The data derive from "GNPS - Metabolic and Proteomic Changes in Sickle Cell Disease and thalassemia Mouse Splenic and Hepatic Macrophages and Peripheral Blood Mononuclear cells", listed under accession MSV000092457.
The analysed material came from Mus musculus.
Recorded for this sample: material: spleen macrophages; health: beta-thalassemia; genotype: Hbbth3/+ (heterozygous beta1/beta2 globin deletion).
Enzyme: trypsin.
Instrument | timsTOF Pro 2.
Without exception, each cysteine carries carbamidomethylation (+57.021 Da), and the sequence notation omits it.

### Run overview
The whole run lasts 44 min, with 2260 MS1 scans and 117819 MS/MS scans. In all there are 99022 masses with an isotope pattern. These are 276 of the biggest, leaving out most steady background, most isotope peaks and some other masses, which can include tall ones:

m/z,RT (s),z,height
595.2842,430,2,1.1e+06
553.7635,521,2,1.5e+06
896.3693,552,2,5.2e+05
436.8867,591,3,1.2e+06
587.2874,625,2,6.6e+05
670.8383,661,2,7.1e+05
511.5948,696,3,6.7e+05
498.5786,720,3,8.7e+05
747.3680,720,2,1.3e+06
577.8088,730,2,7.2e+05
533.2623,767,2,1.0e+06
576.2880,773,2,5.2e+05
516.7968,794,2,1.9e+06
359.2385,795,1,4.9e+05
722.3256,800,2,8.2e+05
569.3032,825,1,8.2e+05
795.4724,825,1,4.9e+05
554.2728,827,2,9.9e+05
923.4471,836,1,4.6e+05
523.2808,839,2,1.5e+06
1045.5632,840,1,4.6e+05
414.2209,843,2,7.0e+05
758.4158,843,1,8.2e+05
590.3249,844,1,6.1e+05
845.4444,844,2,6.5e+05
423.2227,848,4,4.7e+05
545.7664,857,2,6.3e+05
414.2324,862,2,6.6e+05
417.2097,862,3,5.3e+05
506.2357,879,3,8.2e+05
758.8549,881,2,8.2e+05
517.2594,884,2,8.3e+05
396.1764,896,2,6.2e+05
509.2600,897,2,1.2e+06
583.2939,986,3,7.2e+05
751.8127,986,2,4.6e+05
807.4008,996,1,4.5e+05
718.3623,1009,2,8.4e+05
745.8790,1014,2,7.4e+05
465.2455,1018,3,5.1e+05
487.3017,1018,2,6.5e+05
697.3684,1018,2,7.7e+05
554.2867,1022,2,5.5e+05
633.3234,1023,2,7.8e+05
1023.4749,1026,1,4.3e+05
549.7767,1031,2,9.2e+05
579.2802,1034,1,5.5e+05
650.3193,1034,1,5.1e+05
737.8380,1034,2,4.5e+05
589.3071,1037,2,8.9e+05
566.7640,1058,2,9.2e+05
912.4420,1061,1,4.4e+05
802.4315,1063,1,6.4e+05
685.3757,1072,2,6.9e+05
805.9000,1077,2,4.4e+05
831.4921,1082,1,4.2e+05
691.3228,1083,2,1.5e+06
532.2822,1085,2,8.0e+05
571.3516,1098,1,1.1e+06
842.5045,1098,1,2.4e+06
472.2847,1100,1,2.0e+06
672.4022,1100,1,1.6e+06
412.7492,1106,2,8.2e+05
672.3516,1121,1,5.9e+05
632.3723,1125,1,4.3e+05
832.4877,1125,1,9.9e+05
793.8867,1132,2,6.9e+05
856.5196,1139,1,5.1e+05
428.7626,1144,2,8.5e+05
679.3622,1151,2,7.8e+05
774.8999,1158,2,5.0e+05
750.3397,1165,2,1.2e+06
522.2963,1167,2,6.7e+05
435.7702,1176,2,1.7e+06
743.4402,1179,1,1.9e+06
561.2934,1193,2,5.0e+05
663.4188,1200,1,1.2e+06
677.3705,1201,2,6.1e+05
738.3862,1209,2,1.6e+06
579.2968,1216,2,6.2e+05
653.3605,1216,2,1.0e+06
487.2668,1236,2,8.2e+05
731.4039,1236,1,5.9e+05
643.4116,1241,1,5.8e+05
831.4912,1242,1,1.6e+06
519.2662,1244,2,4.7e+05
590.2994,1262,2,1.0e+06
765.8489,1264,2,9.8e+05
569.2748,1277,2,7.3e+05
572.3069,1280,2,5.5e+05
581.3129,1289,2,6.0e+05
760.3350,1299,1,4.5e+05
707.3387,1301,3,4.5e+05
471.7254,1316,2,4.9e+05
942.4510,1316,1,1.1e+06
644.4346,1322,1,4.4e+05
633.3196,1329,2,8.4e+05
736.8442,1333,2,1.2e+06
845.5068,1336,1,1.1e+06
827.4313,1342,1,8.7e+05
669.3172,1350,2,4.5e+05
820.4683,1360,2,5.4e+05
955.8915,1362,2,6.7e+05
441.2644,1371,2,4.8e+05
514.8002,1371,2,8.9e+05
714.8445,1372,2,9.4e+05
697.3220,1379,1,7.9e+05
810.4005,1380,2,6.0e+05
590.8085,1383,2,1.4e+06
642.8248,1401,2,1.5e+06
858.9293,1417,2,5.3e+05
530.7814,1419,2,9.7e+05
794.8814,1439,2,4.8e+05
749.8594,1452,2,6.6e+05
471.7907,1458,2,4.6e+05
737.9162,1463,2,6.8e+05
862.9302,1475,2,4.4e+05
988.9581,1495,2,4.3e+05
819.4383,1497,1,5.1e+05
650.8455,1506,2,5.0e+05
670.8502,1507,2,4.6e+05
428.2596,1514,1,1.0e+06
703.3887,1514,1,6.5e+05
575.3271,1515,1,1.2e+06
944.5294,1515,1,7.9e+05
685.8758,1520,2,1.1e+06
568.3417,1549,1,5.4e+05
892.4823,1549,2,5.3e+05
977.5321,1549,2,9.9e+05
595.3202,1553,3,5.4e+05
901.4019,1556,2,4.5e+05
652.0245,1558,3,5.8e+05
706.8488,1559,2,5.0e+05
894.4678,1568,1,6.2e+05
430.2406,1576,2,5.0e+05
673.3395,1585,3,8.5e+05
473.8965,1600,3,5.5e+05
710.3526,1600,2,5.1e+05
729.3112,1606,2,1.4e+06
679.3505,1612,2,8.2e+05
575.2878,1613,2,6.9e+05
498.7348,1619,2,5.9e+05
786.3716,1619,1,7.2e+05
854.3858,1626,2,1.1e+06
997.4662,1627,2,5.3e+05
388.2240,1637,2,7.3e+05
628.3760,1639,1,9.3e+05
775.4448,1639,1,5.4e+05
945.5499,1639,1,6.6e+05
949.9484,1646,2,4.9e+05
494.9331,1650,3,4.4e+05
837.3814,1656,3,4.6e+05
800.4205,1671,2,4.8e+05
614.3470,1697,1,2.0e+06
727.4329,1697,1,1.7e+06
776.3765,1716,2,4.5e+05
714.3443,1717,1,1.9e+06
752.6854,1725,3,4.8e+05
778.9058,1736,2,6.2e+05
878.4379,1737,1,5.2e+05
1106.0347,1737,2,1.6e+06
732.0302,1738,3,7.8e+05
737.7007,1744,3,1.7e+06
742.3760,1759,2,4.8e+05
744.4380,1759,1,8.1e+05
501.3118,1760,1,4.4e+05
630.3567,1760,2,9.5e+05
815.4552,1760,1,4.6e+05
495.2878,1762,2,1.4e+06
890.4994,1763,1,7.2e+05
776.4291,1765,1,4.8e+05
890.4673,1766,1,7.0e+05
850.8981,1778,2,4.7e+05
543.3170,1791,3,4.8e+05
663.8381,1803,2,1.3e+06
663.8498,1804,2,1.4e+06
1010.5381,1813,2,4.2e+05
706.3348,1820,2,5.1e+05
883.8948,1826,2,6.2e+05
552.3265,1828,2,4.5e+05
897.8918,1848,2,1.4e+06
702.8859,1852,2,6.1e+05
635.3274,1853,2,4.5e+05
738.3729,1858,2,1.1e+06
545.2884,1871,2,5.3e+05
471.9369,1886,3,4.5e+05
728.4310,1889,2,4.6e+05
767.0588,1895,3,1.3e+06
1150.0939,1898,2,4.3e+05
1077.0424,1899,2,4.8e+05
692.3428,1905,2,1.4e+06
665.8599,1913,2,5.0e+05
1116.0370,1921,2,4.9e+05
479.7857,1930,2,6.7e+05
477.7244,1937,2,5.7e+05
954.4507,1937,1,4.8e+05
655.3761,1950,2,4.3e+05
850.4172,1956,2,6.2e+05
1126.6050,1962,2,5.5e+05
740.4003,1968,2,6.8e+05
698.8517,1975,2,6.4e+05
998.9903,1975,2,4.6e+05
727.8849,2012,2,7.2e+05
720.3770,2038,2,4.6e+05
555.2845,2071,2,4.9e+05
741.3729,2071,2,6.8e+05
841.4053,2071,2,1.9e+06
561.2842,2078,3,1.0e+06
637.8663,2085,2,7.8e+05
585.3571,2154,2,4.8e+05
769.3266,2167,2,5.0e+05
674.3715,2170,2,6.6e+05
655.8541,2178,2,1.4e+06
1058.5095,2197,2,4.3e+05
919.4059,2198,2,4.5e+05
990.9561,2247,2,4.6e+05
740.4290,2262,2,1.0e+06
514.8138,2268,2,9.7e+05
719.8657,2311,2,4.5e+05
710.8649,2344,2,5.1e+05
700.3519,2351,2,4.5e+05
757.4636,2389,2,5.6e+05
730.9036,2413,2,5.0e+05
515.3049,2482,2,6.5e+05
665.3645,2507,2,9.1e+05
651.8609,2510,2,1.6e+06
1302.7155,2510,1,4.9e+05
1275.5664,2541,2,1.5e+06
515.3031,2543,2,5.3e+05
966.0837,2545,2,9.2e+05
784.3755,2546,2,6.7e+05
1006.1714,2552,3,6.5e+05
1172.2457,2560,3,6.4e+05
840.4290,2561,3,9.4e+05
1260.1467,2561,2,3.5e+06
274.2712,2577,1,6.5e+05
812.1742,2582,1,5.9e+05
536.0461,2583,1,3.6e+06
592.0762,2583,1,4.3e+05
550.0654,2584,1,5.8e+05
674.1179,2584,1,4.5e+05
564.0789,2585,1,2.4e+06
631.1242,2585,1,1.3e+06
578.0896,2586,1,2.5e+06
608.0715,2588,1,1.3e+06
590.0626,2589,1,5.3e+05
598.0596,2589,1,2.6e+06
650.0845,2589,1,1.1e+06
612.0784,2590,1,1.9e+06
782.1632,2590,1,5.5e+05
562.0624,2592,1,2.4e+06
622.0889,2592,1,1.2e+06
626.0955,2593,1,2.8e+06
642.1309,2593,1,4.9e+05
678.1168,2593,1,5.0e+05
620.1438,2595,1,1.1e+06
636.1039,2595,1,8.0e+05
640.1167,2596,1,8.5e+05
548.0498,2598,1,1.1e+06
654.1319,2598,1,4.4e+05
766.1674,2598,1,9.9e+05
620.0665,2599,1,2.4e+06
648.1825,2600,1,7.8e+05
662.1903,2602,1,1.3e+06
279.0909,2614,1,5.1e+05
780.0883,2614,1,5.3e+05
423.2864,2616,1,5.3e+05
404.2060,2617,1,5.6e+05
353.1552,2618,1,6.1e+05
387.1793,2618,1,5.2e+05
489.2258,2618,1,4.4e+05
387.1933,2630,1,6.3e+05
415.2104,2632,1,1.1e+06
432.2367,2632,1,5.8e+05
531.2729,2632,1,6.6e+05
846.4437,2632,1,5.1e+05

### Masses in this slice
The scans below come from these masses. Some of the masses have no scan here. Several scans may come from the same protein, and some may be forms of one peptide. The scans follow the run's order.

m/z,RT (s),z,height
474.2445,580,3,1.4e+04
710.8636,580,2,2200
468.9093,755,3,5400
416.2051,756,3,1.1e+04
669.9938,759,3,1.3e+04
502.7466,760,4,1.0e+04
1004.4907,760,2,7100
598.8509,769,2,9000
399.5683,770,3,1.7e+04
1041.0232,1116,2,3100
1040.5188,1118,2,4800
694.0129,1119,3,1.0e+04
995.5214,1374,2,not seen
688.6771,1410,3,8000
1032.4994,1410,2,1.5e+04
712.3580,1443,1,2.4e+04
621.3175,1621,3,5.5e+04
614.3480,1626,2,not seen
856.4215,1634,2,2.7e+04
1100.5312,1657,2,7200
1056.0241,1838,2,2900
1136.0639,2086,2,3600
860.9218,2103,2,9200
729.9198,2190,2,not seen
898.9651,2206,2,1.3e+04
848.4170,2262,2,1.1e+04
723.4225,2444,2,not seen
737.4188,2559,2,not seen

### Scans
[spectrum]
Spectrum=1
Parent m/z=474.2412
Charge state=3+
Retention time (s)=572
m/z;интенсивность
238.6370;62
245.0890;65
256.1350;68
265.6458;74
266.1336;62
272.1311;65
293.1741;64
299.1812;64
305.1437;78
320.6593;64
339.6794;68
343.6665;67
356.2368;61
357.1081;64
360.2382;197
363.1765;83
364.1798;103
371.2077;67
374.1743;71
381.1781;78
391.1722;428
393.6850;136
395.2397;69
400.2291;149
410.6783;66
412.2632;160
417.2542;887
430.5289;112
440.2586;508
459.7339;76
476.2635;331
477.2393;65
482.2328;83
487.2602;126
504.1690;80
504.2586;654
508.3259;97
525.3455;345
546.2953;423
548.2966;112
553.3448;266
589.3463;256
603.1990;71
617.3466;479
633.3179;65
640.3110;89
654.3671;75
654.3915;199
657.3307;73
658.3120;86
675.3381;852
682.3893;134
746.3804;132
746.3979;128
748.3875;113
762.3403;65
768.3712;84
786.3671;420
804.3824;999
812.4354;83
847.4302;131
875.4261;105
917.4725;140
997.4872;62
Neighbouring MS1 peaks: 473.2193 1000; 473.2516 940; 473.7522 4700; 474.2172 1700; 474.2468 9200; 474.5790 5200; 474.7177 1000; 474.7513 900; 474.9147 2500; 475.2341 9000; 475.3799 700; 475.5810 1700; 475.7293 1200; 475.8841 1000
Top candidate: RM[Oxidation]SLIEEEGGKR
Chance of being right: 99%
What each peak is: y3 at 360.24 | a3 at 363.18 | b3 at 391.17 | y7-H2O 2+ at 393.69 | y4-NH3 at 400.23 | y4 at 417.25 | b4-CH4SO at 440.26 | a4 at 476.26 | b4 at 504.26 | y5 at 546.30 | b5-CH4SO at 553.34 | a5 at 589.35 | b5 at 617.35 | y6-H2O at 657.33 | y6-NH3 at 658.31 | y6 at 675.34 | b6-CH4SO at 682.39 | b6 at 746.38 | y7-H2O at 786.37 | y7 at 804.38 | a7 at 847.43 | b7 at 875.43 | y8 at 917.47 | b9-CH4SO at 997.49

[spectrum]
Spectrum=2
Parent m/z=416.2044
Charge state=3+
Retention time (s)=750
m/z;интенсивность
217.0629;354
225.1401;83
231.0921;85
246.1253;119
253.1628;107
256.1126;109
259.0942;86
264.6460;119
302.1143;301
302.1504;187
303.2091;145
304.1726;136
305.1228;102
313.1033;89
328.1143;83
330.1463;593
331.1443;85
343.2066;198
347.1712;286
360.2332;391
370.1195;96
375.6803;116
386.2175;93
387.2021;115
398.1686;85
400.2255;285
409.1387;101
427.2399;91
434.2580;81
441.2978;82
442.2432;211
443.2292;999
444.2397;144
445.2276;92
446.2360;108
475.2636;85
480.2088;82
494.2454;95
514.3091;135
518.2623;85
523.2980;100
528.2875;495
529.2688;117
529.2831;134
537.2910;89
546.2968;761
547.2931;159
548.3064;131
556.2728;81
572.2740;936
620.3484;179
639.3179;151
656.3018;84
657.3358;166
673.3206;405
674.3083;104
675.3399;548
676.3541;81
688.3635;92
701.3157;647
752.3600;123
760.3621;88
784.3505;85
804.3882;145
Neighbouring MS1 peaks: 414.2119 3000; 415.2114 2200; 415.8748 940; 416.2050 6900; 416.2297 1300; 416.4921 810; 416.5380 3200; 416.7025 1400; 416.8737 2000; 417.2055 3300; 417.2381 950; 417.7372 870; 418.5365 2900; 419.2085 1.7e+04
Relative to scan 1, the neutral mass is about 174.11 Da lighter. Recurring here: that scan's y3, y5, y6 and y7. Shifted by that mass: that scan's b3 to 217.06 (b2 here), b4 to 330.15 (b3 here), b5 to 443.23 (b4 here), b6 to 572.27 (b5 here), b7 to 701.32 (b6 here).
Top candidate: M[Oxidation]S[Dehydrated]LIEEEGGKR
Chance of being right: 85%
What each peak is: b2 at 217.06 | y5-H2O 2+ at 264.65 | a3 at 302.15 | y2 at 303.21 | b3 at 330.15 | y3-NH3 at 343.21 | y3 at 360.23 | y4-NH3 at 400.23 | b4 at 443.23 | y5-H2O at 528.29 | y5-NH3 at 529.27 | y5 at 546.30 | b5 at 572.27 | y6-H2O at 657.34 | a6 at 673.32 | y6 at 675.34 | b6 at 701.32 | y7 at 804.39

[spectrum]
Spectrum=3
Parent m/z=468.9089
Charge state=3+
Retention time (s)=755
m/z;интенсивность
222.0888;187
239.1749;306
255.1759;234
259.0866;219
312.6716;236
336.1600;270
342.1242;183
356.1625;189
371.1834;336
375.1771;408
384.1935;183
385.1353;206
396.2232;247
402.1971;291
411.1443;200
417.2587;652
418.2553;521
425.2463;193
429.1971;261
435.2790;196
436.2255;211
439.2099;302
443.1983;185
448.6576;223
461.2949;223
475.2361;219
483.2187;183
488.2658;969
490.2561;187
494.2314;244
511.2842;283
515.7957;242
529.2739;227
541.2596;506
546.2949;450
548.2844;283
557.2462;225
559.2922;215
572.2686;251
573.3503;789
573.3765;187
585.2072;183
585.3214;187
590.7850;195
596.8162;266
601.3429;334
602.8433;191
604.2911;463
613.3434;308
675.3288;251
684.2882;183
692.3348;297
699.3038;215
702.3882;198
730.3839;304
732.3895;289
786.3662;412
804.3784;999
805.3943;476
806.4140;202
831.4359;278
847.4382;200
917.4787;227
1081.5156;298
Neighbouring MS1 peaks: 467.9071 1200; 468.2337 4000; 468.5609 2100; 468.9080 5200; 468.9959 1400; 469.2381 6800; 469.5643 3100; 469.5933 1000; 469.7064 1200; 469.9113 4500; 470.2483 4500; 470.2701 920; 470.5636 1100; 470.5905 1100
Compared with scan 1, this peptide measures about 16.00 Da lighter. Recurring here: scan 1's y4, y5, y6 and y7. Shifted by that mass: that scan's b3 to 375.18, b4 to 488.27, b5 to 601.34, b6 to 730.38.
Top candidate: RMSLIEEEGGKR
Chance of being right: 99%
What each peak is: b3 at 375.18 | y4 at 417.26 | b4 at 488.27 | y5-NH3 at 529.27 | y5 at 546.29 | y10 2+ at 559.29 | a5 at 573.35 | b5 at 601.34 | y6 at 675.33 | a6 at 702.39 | b6 at 730.38 | y7-H2O at 786.37 | y7 at 804.38

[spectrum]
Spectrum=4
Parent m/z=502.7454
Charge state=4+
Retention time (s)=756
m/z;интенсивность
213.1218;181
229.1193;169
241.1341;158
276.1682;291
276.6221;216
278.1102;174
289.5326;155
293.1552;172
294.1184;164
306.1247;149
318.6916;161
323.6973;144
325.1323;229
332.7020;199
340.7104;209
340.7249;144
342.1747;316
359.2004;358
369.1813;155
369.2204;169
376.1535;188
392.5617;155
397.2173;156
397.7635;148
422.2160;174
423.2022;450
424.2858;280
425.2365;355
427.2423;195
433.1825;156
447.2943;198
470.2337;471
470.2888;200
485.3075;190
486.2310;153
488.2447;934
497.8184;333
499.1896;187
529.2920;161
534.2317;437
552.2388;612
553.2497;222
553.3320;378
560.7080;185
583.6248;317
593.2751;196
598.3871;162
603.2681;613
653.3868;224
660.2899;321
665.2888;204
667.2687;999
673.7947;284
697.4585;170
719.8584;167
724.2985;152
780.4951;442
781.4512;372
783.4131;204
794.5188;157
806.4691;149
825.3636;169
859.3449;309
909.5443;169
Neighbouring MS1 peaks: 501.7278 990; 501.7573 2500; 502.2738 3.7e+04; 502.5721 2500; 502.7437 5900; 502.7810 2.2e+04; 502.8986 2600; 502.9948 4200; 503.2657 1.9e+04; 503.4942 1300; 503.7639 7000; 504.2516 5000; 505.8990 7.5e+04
Top candidate: IKVEKPVVEM[Oxidation]DGDEM[Oxidation]TR
Chance of being right: 99%
What each peak is: y2 at 276.17 | y4 2+ at 276.62 | y5-H2O 2+ at 325.13 | y3-CH4SO at 359.20 | int(VEM[Oxidation]) at 376.15 | b7 2+ at 397.76 | y3 at 423.20 | int(PVVE) at 425.24 | b8 2+ at 447.29 | b4 at 470.29 | int(KVEK) at 485.31 | y4-CH4SO at 488.24 | y4-H2O at 534.23 | y4 at 552.24 | b5 at 598.39 | y6-CH4SO at 660.29 | y5 at 667.27 | b13-H2O 2+ at 719.86 | y6 at 724.30 | b7 at 794.52 | y14-H2O 2+ at 825.36

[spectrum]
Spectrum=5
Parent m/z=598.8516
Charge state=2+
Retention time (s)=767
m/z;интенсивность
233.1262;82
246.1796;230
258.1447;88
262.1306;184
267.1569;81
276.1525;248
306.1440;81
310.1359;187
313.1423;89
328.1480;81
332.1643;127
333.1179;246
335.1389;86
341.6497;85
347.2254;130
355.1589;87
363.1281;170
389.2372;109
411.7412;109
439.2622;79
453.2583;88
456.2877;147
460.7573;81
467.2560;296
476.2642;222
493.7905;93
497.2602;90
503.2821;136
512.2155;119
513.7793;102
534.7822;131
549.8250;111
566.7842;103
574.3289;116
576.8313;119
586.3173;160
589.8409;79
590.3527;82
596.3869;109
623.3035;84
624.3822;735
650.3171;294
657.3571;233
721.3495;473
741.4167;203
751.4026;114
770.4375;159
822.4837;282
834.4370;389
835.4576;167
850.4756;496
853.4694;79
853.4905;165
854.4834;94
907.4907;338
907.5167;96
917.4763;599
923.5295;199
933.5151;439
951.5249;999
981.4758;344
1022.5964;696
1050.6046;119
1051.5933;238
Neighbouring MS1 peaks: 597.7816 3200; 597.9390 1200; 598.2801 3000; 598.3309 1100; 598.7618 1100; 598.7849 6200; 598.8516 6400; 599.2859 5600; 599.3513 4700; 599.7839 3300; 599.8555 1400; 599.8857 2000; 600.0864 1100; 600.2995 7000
Top candidate: VSIRPAPETVK
Chance of being right: 99%
What each peak is: y2 at 246.18 | int(PET) at 328.15 | y3 at 347.23 | b4-NH3 at 439.26 | b4 at 456.29 | b9-H2O 2+ at 467.26 | y4 at 476.26 | p-H2O 2+ at 589.84 | a6 at 596.39 | b6 at 624.38 | y7 at 741.42 | a8 at 822.48 | b8 at 850.48 | a9 at 923.53 | b9-H2O at 933.52 | b9 at 951.52 | a10 at 1022.60 | b10 at 1050.60
Probable co-eluting peptide: SQM[Oxidation]LAM[Oxidation]NIEK, 2+, precursor 598.78. Ions: y2 at 276.15 | y3 at 389.24 | y4 at 503.28 | y5 at 650.32 | y6 at 721.35 | y7 at 834.44 | y8 at 981.48

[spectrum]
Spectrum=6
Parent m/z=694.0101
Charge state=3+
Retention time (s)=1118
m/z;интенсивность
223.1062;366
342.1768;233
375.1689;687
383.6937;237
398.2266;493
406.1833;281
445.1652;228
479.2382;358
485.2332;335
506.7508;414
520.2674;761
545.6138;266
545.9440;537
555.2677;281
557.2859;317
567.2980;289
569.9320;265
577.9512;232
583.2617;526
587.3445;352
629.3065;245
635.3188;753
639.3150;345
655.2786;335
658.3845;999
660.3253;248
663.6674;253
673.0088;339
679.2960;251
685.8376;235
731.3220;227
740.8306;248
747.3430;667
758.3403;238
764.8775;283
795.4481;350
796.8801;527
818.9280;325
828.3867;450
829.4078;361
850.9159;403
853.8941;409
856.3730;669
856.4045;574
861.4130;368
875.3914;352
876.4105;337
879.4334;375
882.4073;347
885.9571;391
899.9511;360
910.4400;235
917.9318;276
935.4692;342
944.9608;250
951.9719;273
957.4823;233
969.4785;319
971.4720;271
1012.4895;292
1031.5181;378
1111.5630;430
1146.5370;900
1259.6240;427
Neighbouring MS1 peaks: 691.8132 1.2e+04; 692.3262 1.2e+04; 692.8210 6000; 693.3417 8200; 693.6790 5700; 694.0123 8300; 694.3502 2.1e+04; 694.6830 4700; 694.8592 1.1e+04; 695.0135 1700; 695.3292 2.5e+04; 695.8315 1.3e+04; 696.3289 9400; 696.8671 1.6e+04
Top candidate: INM[Oxidation]AHLCIVGCHAVNGVAK
Chance of being right: 99%
What each peak is: int(AVNG) at 342.18 | b3 at 375.17 | y8 2+ at 398.23 | b8 2+ at 485.23 | y10 2+ at 506.75 | a5 at 555.27 | b5 at 583.26 | y6 at 587.34 | y7 at 658.38 | b13 2+ at 747.34 | y8 at 795.45 | b14 2+ at 796.88 | a7 at 828.39 | b15 2+ at 853.89 | b7 at 856.37 | b16 2+ at 882.41 | y10 at 1012.49 | y11 at 1111.56

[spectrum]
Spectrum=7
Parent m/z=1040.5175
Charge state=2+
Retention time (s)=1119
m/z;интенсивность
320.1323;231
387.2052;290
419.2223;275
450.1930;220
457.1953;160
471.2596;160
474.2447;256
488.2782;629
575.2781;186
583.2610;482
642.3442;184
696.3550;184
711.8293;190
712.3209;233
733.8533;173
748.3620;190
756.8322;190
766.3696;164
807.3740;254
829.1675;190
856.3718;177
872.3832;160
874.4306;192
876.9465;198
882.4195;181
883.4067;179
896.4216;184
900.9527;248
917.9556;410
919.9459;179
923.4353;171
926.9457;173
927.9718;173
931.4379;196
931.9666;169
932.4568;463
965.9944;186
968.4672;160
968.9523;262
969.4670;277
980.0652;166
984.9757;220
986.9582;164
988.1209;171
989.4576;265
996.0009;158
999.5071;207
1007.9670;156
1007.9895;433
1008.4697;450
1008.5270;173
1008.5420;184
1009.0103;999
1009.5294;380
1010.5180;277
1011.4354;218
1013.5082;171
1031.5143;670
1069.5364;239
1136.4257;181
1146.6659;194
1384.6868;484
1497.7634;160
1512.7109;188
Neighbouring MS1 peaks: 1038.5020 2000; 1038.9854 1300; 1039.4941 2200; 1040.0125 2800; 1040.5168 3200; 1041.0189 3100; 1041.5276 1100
The same neutral mass as scan 6, in a different charge state and at about the same time. Shared peaks include scan 6's b5, b7 and b16 2+.
Top candidate: INM[Oxidation]AHLCIVGCHAVNGVAK
Chance of being right: 90%
What each peak is: int(LCI) at 387.21 | y5-NH3 at 471.26 | y5 at 488.28 | b5 at 583.26 | b6 at 696.36 | b12 2+ at 711.83 | b7 at 856.37 | b16 2+ at 882.42 | b17-NH3 2+ at 923.44 | y17 2+ at 926.95 | b8 at 969.47 | p-H2O 2+ at 1031.51 | y13 at 1384.69 | y14 at 1497.76

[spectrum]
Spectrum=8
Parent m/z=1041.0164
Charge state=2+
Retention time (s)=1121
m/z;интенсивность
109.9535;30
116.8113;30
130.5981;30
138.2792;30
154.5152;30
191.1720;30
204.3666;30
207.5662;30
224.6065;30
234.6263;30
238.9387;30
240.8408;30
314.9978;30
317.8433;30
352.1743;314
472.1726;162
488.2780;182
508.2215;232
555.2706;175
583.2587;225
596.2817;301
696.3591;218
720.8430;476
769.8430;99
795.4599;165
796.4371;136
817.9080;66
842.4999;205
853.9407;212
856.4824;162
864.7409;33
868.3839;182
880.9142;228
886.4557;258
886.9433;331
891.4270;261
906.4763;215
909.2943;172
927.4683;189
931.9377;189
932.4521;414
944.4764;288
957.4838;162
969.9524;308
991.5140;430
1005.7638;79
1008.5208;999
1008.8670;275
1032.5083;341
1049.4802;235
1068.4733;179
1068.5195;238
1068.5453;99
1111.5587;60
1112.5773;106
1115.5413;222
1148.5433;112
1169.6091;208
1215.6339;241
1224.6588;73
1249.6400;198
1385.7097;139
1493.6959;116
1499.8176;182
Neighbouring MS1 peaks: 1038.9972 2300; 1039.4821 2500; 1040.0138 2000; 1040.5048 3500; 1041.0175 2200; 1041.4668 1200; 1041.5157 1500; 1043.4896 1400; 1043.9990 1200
Top candidate: INM[Oxidation]AHLCIVGCHAVNGVAK via the M+1 peak
Chance of being right: 75%
What each peak is: y5 at 488.28 | a5 at 555.27 | b5 at 583.26 | b6 at 696.36 | y8 at 795.46 | y15 2+ at 817.91 | b17 2+ at 931.94 | p-CH4SO 2+ at 1008.52 | b9 at 1068.55 | y11 at 1111.56 | y12 at 1224.66 | b13 at 1493.70

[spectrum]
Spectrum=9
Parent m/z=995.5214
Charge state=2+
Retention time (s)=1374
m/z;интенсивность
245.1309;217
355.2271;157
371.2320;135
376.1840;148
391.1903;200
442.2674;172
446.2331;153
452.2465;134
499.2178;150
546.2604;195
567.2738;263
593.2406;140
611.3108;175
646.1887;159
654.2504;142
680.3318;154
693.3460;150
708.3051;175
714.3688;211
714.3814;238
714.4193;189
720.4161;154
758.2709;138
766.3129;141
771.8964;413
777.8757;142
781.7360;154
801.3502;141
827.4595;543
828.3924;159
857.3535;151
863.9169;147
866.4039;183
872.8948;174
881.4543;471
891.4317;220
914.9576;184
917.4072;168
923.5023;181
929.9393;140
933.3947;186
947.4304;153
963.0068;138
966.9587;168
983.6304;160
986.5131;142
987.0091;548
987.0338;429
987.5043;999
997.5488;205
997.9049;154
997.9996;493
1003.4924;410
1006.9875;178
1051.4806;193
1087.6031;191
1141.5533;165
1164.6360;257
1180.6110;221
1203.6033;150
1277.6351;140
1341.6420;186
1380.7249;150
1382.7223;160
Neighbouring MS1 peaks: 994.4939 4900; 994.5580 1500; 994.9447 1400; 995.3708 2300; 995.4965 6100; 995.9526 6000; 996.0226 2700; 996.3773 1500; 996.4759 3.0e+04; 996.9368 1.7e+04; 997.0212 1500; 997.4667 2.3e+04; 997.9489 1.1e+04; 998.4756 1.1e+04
Top candidate: KTFAYTNHTVLPEALER
Chance of being right: 90%
What each peak is: b5 at 611.31 | y6 at 714.38 | y13 2+ at 771.90 | y7 at 827.46 | p-H2O 2+ at 986.51 | p-NH3 2+ at 987.01 | p-NH3 2+ M+1 at 987.50 | y10 at 1164.64

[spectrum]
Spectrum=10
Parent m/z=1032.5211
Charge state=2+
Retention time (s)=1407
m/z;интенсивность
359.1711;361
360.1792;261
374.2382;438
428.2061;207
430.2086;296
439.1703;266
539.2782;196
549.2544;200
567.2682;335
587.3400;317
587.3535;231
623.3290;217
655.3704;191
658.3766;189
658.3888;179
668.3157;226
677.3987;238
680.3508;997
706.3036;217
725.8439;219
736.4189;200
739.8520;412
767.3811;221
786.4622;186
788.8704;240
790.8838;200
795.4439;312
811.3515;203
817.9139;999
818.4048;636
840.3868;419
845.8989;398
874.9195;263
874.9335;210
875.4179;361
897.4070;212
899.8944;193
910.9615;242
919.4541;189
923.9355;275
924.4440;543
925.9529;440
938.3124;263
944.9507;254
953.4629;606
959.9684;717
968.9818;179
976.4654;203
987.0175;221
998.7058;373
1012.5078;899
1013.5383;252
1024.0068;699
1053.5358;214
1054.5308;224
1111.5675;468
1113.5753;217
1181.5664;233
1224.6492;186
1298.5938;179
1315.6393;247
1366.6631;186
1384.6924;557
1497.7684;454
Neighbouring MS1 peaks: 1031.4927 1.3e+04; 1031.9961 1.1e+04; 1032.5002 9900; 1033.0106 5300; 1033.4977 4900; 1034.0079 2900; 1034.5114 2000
Relative to scan 6, this peptide measures about 15.98 Da lighter. Shared peaks include scan 6's y6, y7, y8, y10 and y11. Moved by the same mass, divided by the ion's charge: that scan's b5 to 567.27, b7 to 840.39, b15 2+ to 845.90.
Top candidate: INMAHLCIVGCHAVNGVAK
Chance of being right: 99%
What each peak is: b3 at 359.17 | y4 at 374.24 | b4 at 430.21 | b5-H2O at 549.25 | b5 at 567.27 | y6 at 587.35 | y7 at 658.39 | b6 at 680.35 | b14 2+ at 788.87 | y8 at 795.44 | y15 2+ at 817.91 | b7 at 840.39 | b15 2+ at 845.90 | b17 2+ at 923.94 | b17 2+ M+1 at 924.44 | b8 at 953.46 | y10 at 1012.51 | p-NH3 2+ at 1024.01 | y11 at 1111.57 | y12 at 1224.65 | y13 at 1384.69 | y14 at 1497.77

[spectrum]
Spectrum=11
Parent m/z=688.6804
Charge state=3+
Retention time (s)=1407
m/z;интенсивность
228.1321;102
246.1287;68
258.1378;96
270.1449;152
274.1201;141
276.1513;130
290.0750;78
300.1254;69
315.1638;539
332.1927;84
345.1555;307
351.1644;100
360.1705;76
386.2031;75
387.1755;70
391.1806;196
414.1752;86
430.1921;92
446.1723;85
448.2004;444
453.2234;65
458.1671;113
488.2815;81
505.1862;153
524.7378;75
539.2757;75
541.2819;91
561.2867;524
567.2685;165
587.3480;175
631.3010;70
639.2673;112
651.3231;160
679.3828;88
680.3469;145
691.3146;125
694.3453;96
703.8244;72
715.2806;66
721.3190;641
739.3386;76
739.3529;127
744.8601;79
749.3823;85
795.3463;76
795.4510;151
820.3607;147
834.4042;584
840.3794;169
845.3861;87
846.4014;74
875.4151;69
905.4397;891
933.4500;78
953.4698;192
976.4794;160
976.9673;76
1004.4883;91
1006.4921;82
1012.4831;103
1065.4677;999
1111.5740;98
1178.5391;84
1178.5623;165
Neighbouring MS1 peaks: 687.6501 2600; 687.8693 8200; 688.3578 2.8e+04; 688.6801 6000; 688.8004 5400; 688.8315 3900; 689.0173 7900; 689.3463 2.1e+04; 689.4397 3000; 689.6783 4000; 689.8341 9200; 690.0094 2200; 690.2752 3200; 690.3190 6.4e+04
Same neutral mass as scan 10, at another charge and at about the same time. Recurring here: that scan's b5, b6, b7, b8, y6, y8 and y11.
Top candidate: INMAHLCIVGCHAVNGVAK
Chance of being right: 99%
What each peak is: b2 at 228.13 | y5 at 488.28 | a5 at 539.28 | b5 at 567.27 | y6 at 587.35 | b6 at 680.35 | b12 2+ at 703.82 | b13 2+ at 739.35 | y14 2+ at 749.38 | y8 at 795.45 | b7 at 840.38 | b8 at 953.47 | y10 at 1012.48 | y11 at 1111.57

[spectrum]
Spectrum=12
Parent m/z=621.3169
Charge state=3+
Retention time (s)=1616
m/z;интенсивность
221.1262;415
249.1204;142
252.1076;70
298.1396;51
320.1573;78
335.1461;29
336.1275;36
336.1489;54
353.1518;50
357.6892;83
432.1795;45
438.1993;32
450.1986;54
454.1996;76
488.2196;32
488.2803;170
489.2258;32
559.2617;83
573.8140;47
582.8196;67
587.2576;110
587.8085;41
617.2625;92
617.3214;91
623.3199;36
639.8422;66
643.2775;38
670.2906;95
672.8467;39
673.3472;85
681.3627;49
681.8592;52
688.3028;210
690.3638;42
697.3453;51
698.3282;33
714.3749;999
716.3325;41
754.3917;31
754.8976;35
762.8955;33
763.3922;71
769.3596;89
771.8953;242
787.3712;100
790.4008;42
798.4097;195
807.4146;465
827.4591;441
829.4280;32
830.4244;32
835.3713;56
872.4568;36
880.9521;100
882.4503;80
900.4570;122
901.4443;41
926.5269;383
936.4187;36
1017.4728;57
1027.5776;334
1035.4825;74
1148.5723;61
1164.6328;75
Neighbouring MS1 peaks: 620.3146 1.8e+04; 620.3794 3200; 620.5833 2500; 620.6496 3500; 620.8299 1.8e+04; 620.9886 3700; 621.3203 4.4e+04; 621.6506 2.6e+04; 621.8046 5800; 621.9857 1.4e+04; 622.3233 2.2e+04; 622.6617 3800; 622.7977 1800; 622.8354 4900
Relative to scan 9, this peptide measures about 128.10 Da lighter. Shared peaks include scan 9's y6, y7, y10 and y13 2+.
Top candidate: TFAYTNHTVLPEALER
Chance of being right: 99%
What each peak is: a2 at 221.13 | b2 at 249.12 | int(NH) at 252.11 | int(PEA) at 298.14 | b3 at 320.16 | y6 2+ at 357.69 | int(AYTN) at 450.20 | int(TNHT) at 454.20 | y4 at 488.28 | y10-H2O 2+ at 573.81 | y10 2+ at 582.82 | y5 at 617.32 | b11 2+ at 623.32 | y11 2+ at 639.84 | y12-H2O 2+ at 681.36 | y12-NH3 2+ at 681.86 | y12 2+ at 690.36 | y6-NH3 at 697.35 | y6 at 714.37 | y13-H2O 2+ at 762.90 | y13 2+ at 771.90 | y14-H2O 2+ at 798.41 | y14 2+ at 807.41 | y7 at 827.46 | b7 at 835.37 | y15 2+ at 880.95 | y8 at 926.53 | b8 at 936.42 | b9-H2O at 1017.47 | y9 at 1027.58 | b9 at 1035.48 | b10 at 1148.57 | y10 at 1164.63

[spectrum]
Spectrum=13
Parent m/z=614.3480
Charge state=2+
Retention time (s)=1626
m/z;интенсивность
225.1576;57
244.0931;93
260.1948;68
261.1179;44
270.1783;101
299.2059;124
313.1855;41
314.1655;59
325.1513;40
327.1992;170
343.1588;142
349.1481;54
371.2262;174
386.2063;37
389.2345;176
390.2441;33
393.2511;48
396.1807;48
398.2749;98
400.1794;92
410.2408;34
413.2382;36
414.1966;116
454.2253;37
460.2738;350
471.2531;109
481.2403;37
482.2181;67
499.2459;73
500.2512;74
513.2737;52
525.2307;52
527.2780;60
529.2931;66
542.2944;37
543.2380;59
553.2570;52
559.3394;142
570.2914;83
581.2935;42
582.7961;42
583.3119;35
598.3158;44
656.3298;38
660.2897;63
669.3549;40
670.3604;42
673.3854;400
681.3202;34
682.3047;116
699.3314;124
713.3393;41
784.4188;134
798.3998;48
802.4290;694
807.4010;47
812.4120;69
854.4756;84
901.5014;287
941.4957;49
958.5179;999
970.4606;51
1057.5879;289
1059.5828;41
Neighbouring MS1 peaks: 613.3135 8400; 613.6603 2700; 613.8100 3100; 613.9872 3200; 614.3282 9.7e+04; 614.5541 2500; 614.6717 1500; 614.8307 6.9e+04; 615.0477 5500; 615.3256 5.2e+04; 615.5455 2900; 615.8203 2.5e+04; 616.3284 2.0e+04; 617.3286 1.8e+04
Top candidate: GIVGVENVAELK
Chance of being right: 99%
What each peak is: int(EN) at 244.09 | y2 at 260.19 | b3 at 270.18 | a4 at 299.21 | int(VEN-H2O) at 325.15 | b4 at 327.20 | int(VEN) at 343.16 | y3-H2O at 371.23 | y3 at 389.23 | int(GVEN) at 400.18 | int(VAEL) at 413.24 | int(ENVA) at 414.20 | y4 at 460.27 | y9-NH3 2+ at 471.25 | y10 2+ at 529.29 | y5 at 559.34 | b7 at 669.35 | y6 at 673.39 | y7-H2O at 784.42 | y7 at 802.43 | y8 at 901.50 | y9-NH3 at 941.50 | y9 at 958.52 | y10 at 1057.59

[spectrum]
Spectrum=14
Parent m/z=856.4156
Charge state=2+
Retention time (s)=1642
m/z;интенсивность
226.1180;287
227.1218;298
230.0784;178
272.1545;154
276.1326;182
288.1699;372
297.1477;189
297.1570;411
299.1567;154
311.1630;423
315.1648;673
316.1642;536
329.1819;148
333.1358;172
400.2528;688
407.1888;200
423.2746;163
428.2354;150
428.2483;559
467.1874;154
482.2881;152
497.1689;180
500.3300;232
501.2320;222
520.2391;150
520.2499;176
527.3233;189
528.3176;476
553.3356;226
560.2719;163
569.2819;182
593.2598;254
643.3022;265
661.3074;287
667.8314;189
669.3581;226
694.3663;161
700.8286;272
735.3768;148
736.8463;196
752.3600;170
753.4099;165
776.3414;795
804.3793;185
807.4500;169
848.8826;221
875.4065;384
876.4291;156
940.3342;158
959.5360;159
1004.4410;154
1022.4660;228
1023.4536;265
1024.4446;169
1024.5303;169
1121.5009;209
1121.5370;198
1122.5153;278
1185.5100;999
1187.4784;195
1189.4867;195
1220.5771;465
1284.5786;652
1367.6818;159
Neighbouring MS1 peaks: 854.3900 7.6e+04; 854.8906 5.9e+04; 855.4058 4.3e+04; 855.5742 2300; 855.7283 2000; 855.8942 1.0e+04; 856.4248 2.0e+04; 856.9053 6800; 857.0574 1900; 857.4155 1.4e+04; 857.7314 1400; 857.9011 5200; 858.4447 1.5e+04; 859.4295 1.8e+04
Top candidate: GVSAIVYM[Oxidation]VDAADQEK
Chance of being right: 90%
What each peak is: b3-H2O at 226.12 | b4-H2O at 297.16 | b4 at 315.16 | a5 at 400.25 | b5 at 428.25 | y4-H2O at 501.23 | b6 at 527.32 | y10 2+ at 593.26 | y6-H2O at 643.30 | y6 at 661.31 | y7 at 776.34 | y8 at 875.41 | y9-H2O at 1004.44 | y9 at 1022.47 | y10 at 1185.51 | y11-CH4SO at 1220.58 | y11 at 1284.58

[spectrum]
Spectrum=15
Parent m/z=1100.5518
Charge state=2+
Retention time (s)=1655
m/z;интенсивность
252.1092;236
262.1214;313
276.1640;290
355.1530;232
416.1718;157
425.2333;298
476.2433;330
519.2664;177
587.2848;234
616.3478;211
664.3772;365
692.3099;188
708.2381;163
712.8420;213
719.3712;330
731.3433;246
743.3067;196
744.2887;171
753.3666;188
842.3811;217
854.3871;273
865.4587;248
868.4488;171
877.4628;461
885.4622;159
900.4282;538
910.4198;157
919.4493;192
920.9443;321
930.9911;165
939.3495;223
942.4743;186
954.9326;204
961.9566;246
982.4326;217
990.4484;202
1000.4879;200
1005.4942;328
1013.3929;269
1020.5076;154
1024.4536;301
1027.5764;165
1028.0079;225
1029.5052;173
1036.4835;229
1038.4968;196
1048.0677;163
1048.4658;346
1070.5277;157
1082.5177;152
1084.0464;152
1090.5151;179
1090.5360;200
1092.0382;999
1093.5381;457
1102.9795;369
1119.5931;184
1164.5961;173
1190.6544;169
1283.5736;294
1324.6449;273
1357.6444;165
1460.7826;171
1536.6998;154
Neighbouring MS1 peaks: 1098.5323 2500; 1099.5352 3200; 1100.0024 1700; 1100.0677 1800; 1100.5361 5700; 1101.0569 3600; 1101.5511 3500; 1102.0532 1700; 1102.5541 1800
Top candidate: TQVFKDFSELEPDKFQNK
Chance of being right: 90%
What each peak is: b4 at 476.24 | y4-NH3 at 519.27 | y5 at 664.38 | b6 at 719.37 | b16-NH3 2+ at 961.96 | y8 at 1005.49 | b9 at 1082.52 | p-NH3 2+ at 1092.04 | b11 at 1324.64 | b13 at 1536.70

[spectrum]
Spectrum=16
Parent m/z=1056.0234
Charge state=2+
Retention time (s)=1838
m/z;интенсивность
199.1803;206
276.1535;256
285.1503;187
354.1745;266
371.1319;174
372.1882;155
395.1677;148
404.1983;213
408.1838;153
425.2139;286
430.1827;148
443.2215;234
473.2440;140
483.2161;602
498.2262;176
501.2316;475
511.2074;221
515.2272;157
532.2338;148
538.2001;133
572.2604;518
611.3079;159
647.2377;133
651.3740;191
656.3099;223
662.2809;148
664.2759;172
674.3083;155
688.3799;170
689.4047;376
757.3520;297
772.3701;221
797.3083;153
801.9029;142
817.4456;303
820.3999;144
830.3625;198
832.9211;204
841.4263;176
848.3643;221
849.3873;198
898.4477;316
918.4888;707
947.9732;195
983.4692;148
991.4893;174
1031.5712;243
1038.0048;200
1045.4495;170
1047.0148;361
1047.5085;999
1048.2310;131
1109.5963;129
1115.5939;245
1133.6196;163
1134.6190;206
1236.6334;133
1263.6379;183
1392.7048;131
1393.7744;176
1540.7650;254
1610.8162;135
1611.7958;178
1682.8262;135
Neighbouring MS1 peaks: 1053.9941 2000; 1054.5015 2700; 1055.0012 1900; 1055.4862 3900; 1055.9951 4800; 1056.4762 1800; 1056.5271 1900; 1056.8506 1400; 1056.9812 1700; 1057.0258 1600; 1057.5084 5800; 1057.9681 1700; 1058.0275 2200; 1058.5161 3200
Top candidate: ESVNAAFEMTLTEGNKLEK
Chance of being right: 99%
What each peak is: y2 at 276.15 | int(SVNA) at 372.19 | b5-H2O at 483.22 | b5 at 501.23 | b6 at 572.26 | y7 at 817.45 | b8-H2O at 830.36 | y15-NH3 2+ at 832.92 | y15 2+ at 841.43 | b8 at 848.36 | y16 2+ at 898.45 | y8 at 918.49 | y17 2+ at 947.97 | y18 2+ at 991.49 | y9 at 1031.57 | p-H2O 2+ at 1047.01 | p-NH3 2+ at 1047.51 | y10-NH3 at 1115.59 | y11 at 1263.64 | y12 at 1392.70 | y14 at 1610.82

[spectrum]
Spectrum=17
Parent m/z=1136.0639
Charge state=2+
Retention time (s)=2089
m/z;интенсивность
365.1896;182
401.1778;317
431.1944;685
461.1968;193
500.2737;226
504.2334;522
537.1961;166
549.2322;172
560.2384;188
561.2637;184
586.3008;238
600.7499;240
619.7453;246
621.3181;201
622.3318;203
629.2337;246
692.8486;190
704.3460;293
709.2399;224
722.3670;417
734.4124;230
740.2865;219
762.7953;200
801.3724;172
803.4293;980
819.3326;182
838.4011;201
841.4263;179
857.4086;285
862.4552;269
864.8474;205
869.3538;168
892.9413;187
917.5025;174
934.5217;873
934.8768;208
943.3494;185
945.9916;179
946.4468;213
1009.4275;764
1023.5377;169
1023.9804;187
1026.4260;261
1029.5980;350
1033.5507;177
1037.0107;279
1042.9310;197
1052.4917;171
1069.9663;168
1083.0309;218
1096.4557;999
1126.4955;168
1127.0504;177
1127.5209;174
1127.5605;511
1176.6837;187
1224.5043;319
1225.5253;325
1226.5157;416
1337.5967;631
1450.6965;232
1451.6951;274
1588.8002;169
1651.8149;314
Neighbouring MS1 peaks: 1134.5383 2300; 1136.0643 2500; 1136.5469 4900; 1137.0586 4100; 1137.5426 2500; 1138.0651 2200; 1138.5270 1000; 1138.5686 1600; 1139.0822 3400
Top candidate: SIYVSATVILQSGSDM[Oxidation]VEAER
Chance of being right: 90%
What each peak is: y4 at 504.23 | b6 at 621.32 | b7 at 722.37 | y7-CH4SO at 801.37 | b8-H2O at 803.43 | b9 at 934.52 | y9 at 1009.43 | b10-H2O at 1029.60 | y10 at 1096.46 | p-H2O 2+ at 1127.05 | p-NH3 2+ at 1127.56 | y11 at 1224.50 | y12 at 1337.60 | y13 at 1450.70 | y13 M+1 at 1451.70 | b16-NH3 at 1651.81

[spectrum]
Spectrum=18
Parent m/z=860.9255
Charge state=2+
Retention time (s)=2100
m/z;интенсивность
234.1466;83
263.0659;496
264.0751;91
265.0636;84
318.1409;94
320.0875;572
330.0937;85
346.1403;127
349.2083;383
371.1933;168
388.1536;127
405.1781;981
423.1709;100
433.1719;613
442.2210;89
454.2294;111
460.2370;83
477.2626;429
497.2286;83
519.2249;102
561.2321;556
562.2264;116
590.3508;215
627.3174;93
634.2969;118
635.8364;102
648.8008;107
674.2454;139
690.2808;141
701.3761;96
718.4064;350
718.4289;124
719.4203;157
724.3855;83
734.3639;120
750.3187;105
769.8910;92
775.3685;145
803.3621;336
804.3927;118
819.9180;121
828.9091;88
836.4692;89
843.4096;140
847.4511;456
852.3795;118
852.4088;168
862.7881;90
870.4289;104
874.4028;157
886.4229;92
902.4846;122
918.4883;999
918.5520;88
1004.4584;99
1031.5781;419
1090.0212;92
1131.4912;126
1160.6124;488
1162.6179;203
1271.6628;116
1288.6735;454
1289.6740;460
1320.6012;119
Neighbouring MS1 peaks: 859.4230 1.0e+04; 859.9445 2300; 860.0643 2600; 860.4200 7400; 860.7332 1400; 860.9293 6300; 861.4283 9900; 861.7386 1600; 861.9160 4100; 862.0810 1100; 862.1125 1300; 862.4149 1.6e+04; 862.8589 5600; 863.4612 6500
Top candidate: DM[Oxidation]GLQELAEQLQTTK
Chance of being right: 99%
What each peak is: b2 at 263.07 | b3 at 320.09 | y3 at 349.21 | int(LQE) at 371.19 | a4 at 405.18 | b4 at 433.17 | y4-NH3 at 460.24 | y4 at 477.26 | b5 at 561.23 | y5 at 590.35 | y11-H2O 2+ at 635.84 | b6 at 690.28 | y12 2+ at 701.38 | y6 at 718.41 | a7 at 775.37 | b7 at 803.36 | y7 at 847.45 | p-NH3 2+ at 852.41 | b8 at 874.40 | y8 at 918.49 | y9 at 1031.58 | b10 at 1131.49 | y10 at 1160.61 | y11-NH3 at 1271.66 | y11 at 1288.67 | y11 M+1 at 1289.67

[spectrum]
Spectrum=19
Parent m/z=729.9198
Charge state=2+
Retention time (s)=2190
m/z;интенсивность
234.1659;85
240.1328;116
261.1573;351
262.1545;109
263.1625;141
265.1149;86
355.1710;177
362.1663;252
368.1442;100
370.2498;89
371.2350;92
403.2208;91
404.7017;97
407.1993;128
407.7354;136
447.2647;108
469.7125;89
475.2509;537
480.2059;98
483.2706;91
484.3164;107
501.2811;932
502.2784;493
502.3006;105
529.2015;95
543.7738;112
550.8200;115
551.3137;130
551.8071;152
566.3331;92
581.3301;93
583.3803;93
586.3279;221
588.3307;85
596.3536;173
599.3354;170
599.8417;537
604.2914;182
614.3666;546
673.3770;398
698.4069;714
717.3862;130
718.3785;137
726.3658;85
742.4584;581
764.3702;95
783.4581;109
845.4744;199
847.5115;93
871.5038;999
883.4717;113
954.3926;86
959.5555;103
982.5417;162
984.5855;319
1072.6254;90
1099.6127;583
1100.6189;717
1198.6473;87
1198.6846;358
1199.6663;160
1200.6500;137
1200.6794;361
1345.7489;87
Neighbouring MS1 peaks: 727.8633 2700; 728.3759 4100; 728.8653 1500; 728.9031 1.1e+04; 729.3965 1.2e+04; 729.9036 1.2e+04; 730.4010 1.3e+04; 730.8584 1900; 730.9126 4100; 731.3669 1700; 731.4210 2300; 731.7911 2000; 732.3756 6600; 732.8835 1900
Top candidate: IFVDIEKLPWAK
Chance of being right: 99%
What each peak is: b2 at 261.16 | b4 at 475.25 | y4-H2O at 483.27 | y4 at 501.28 | b5 at 588.33 | y10 2+ at 599.84 | y5 at 614.37 | y11 2+ at 673.38 | b6 at 717.39 | y6 at 742.46 | b7 at 845.47 | y7 at 871.50 | y8 at 984.59 | y9 at 1099.61 | y9 M+1 at 1100.62 | y10 at 1198.68 | y11 at 1345.75

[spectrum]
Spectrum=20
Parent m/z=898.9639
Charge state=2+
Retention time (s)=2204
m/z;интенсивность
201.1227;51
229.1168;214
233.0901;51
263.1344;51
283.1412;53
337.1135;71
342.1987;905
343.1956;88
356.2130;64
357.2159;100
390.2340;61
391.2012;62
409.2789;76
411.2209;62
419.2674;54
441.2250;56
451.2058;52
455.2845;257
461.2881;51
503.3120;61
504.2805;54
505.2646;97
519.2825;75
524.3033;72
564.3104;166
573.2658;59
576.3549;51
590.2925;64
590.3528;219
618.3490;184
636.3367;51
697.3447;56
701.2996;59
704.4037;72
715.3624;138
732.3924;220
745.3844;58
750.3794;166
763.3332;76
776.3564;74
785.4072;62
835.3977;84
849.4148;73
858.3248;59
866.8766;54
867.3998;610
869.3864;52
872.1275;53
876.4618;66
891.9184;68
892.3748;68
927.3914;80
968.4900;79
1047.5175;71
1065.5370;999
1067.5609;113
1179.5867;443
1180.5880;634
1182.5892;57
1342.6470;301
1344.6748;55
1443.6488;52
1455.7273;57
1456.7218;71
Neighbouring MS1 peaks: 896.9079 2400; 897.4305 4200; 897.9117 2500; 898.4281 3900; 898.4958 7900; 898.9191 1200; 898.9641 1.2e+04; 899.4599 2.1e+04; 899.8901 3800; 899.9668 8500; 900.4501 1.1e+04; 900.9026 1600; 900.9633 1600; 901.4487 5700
Top candidate: VELLYNPAFCSLATAK
Chance of being right: 99%
What each peak is: a2 at 201.12 | b2 at 229.12 | int(NPA) at 283.14 | b3 at 342.20 | y4 at 390.23 | b4 at 455.28 | y5 at 503.31 | int(LLYN) at 504.28 | int(ELLY) at 519.28 | y11 2+ at 590.29 | y6 at 590.35 | b5 at 618.35 | b6-NH3 at 715.36 | b6 at 732.39 | y7 at 750.38 | y9 at 968.49 | y10-H2O at 1047.52 | y10 at 1065.54 | y11 at 1179.59 | y11 M+1 at 1180.59 | y12 at 1342.65 | y13 at 1455.73 | y13 M+1 at 1456.72

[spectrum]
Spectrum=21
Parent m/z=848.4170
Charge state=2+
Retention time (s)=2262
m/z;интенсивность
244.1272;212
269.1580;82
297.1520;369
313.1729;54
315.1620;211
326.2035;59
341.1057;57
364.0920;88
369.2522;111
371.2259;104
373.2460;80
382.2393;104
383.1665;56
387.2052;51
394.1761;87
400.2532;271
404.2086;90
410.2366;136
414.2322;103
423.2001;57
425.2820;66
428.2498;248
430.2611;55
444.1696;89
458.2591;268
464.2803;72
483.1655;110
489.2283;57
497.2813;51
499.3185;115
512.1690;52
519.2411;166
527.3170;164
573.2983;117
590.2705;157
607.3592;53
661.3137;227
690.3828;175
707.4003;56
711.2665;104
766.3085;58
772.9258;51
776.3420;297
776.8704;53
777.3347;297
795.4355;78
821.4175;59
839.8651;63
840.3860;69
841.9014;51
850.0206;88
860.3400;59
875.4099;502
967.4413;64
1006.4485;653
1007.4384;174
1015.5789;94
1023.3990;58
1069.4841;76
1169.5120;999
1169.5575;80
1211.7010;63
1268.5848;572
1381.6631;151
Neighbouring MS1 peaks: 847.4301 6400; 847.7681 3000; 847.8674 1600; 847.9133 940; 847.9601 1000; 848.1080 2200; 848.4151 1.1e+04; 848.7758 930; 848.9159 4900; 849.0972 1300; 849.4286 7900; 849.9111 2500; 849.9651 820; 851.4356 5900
Compared with scan 14, this peptide measures about 16.00 Da lighter. Shared peaks include scan 14's b4, b5, b6, y6, y7 and y8. Moved by the same mass: scan 14's y9 to 1006.45, y10 to 1169.51, y11 to 1268.58.
Top candidate: GVSAIVYMVDAADQEK
Chance of being right: 99%
What each peak is: b3 at 244.13 | b4-H2O at 297.15 | b4 at 315.16 | int(VSAI) at 371.23 | int(VYM) at 394.18 | a5 at 400.25 | y3 at 404.21 | b5-H2O at 410.24 | b5 at 428.25 | int(ADQE) at 444.17 | y4 at 519.24 | b6 at 527.32 | y5 at 590.27 | y6 at 661.31 | b7 at 690.38 | y7 at 776.34 | b8 at 821.42 | y8 at 875.41 | y9 at 1006.45 | y10 at 1169.51 | y11 at 1268.58 | y12 at 1381.66

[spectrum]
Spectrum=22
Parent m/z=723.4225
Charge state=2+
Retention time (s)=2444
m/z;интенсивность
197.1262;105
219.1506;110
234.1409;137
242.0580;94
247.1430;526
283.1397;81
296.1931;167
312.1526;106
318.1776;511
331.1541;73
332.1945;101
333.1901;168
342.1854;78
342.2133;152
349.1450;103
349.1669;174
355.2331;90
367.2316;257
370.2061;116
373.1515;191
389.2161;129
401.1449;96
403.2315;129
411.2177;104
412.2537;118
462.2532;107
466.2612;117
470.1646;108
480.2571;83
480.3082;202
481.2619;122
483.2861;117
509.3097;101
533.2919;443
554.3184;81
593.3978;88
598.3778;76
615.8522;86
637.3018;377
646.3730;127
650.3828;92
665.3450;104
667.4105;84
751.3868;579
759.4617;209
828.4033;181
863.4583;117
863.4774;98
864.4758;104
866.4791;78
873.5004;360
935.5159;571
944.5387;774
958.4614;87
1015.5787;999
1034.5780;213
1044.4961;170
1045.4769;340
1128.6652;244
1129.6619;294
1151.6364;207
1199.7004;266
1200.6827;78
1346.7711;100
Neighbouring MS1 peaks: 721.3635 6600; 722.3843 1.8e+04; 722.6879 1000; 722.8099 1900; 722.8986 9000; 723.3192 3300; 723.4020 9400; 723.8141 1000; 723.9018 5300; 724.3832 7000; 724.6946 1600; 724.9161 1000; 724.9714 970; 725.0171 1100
Top candidate: VFALAANLIAIDSK
Chance of being right: 99%
What each peak is: a2 at 219.15 | y2 at 234.14 | b2 at 247.14 | b3 at 318.18 | int(FAL) at 332.19 | y3 at 349.17 | int(LAAN) at 370.21 | int(FALA) at 403.23 | int(ANLI) at 412.25 | y4 at 462.25 | y5 at 533.29 | y6 at 646.37 | y7 at 759.46 | y8 at 873.50 | y9 at 944.54 | y10 at 1015.58 | y11 at 1128.67 | y11 M+1 at 1129.66 | y12 at 1199.70 | y13 at 1346.77

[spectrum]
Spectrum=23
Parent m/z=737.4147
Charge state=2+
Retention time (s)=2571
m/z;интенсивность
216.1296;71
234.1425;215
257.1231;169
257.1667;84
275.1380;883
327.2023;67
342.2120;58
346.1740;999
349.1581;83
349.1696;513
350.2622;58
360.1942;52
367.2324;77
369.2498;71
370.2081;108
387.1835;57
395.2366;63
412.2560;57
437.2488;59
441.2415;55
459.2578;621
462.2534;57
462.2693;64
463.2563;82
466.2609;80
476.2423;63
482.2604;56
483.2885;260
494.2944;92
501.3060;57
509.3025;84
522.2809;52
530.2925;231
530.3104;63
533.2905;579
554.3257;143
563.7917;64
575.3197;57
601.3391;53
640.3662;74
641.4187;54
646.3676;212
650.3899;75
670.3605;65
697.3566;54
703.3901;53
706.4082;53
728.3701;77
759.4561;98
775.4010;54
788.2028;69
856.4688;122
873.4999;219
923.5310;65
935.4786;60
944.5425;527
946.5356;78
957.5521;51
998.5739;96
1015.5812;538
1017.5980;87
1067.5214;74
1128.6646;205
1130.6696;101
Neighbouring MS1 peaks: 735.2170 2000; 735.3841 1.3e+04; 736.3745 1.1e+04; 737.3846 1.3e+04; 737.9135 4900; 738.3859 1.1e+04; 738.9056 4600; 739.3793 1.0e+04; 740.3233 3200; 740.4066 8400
Against scan 22, this peptide measures about 27.98 Da heavier. Shared peaks include scan 22's y4, y5, y6, y7, y8, y9, y10 and y11.
Top candidate: [Formyl]-VFALAANLIAIDSK
Chance of being right: 90%
What each peak is: y2-H2O at 216.13 | y2 at 234.14 | b2-H2O at 257.12 | b2 at 275.14 | int(ALAA) at 327.20 | b3 at 346.17 | y3 at 349.17 | int(LAAN) at 370.21 | int(AIDS) at 387.18 | int(ANLI) at 412.26 | y8 2+ at 437.25 | b4-H2O at 441.24 | b4 at 459.26 | y4 at 462.25 | b5 at 530.29 | y5 at 533.29 | b6 at 601.34 | y6 at 646.37 | b7-H2O at 697.36 | y7 at 759.46 | y8-NH3 at 856.47 | y8 at 873.50 | b9-H2O at 923.53 | y9 at 944.54 | y10 at 1015.58 | y11 at 1128.66

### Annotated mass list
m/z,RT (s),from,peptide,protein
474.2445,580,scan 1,RM[Oxidation]SLIEEEGGKR,Pygl
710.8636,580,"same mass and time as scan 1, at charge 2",RM[Oxidation]SLIEEEGGKR,Pygl
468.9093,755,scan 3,RMSLIEEEGGKR,Pygl
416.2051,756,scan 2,M[Oxidation]S[Dehydrated]LIEEEGGKR,Pygl
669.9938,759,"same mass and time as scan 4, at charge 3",IKVEKPVVEM[Oxidation]DGDEM[Oxidation]TR,Idh2
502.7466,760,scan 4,IKVEKPVVEM[Oxidation]DGDEM[Oxidation]TR,Idh2
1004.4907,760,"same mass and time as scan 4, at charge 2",IKVEKPVVEM[Oxidation]DGDEM[Oxidation]TR,Idh2
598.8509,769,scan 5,VSIRPAPETVK,"C3 of Bos taurus, a contaminant"
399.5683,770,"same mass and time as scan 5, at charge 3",VSIRPAPETVK,"C3 of Bos taurus, a contaminant"
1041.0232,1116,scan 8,INM[Oxidation]AHLCIVGCHAVNGVAK via the M+1 peak (uncertain),"Pygl, if the peptide is right"
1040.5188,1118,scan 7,INM[Oxidation]AHLCIVGCHAVNGVAK,Pygl
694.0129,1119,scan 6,INM[Oxidation]AHLCIVGCHAVNGVAK,Pygl
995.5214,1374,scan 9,KTFAYTNHTVLPEALER,Pygl
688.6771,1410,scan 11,INMAHLCIVGCHAVNGVAK,Pygl
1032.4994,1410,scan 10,INMAHLCIVGCHAVNGVAK,Pygl
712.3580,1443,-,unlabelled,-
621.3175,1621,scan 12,TFAYTNHTVLPEALER,Pygl
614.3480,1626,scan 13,GIVGVENVAELK,Pygl
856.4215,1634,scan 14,GVSAIVYM[Oxidation]VDAADQEK,Arl8a
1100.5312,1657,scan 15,TQVFKDFSELEPDKFQNK,Pygl
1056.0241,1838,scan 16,ESVNAAFEMTLTEGNKLEK,Echs1
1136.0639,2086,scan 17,SIYVSATVILQSGSDM[Oxidation]VEAER,"C3 of Bos taurus, a contaminant"
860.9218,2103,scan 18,DM[Oxidation]GLQELAEQLQTTK,Pycard
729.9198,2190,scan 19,IFVDIEKLPWAK,Pygl
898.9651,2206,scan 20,VELLYNPAFCSLATAK,"C3 of Bos taurus, a contaminant"
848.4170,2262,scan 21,GVSAIVYMVDAADQEK,Arl8a
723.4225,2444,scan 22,VFALAANLIAIDSK,"C3 of Bos taurus, a contaminant"
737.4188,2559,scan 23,[Formyl]-VFALAANLIAIDSK,"C3 of Bos taurus, a contaminant"

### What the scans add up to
- Scans 1, 2, 3, 6, 7, 9, 10, 11, 12, 13, 15 and 19: 8 peptides of Glycogen phosphorylase, liver form (Pygl, Q9ET01). These scans cover residues 18-29, 353-364, 371-387, 428-458 and 466-483 of its 850 residues. Scan 8 may belong here too.
- Scans 5, 17, 20, 22 and 23: 4 peptides of Complement C3 (C3, Q2UVX4, Bos taurus), a common contaminant. These scans cover residues 322-342, 863-878, 1084-1097 and 1364-1374 of its 1661 residues.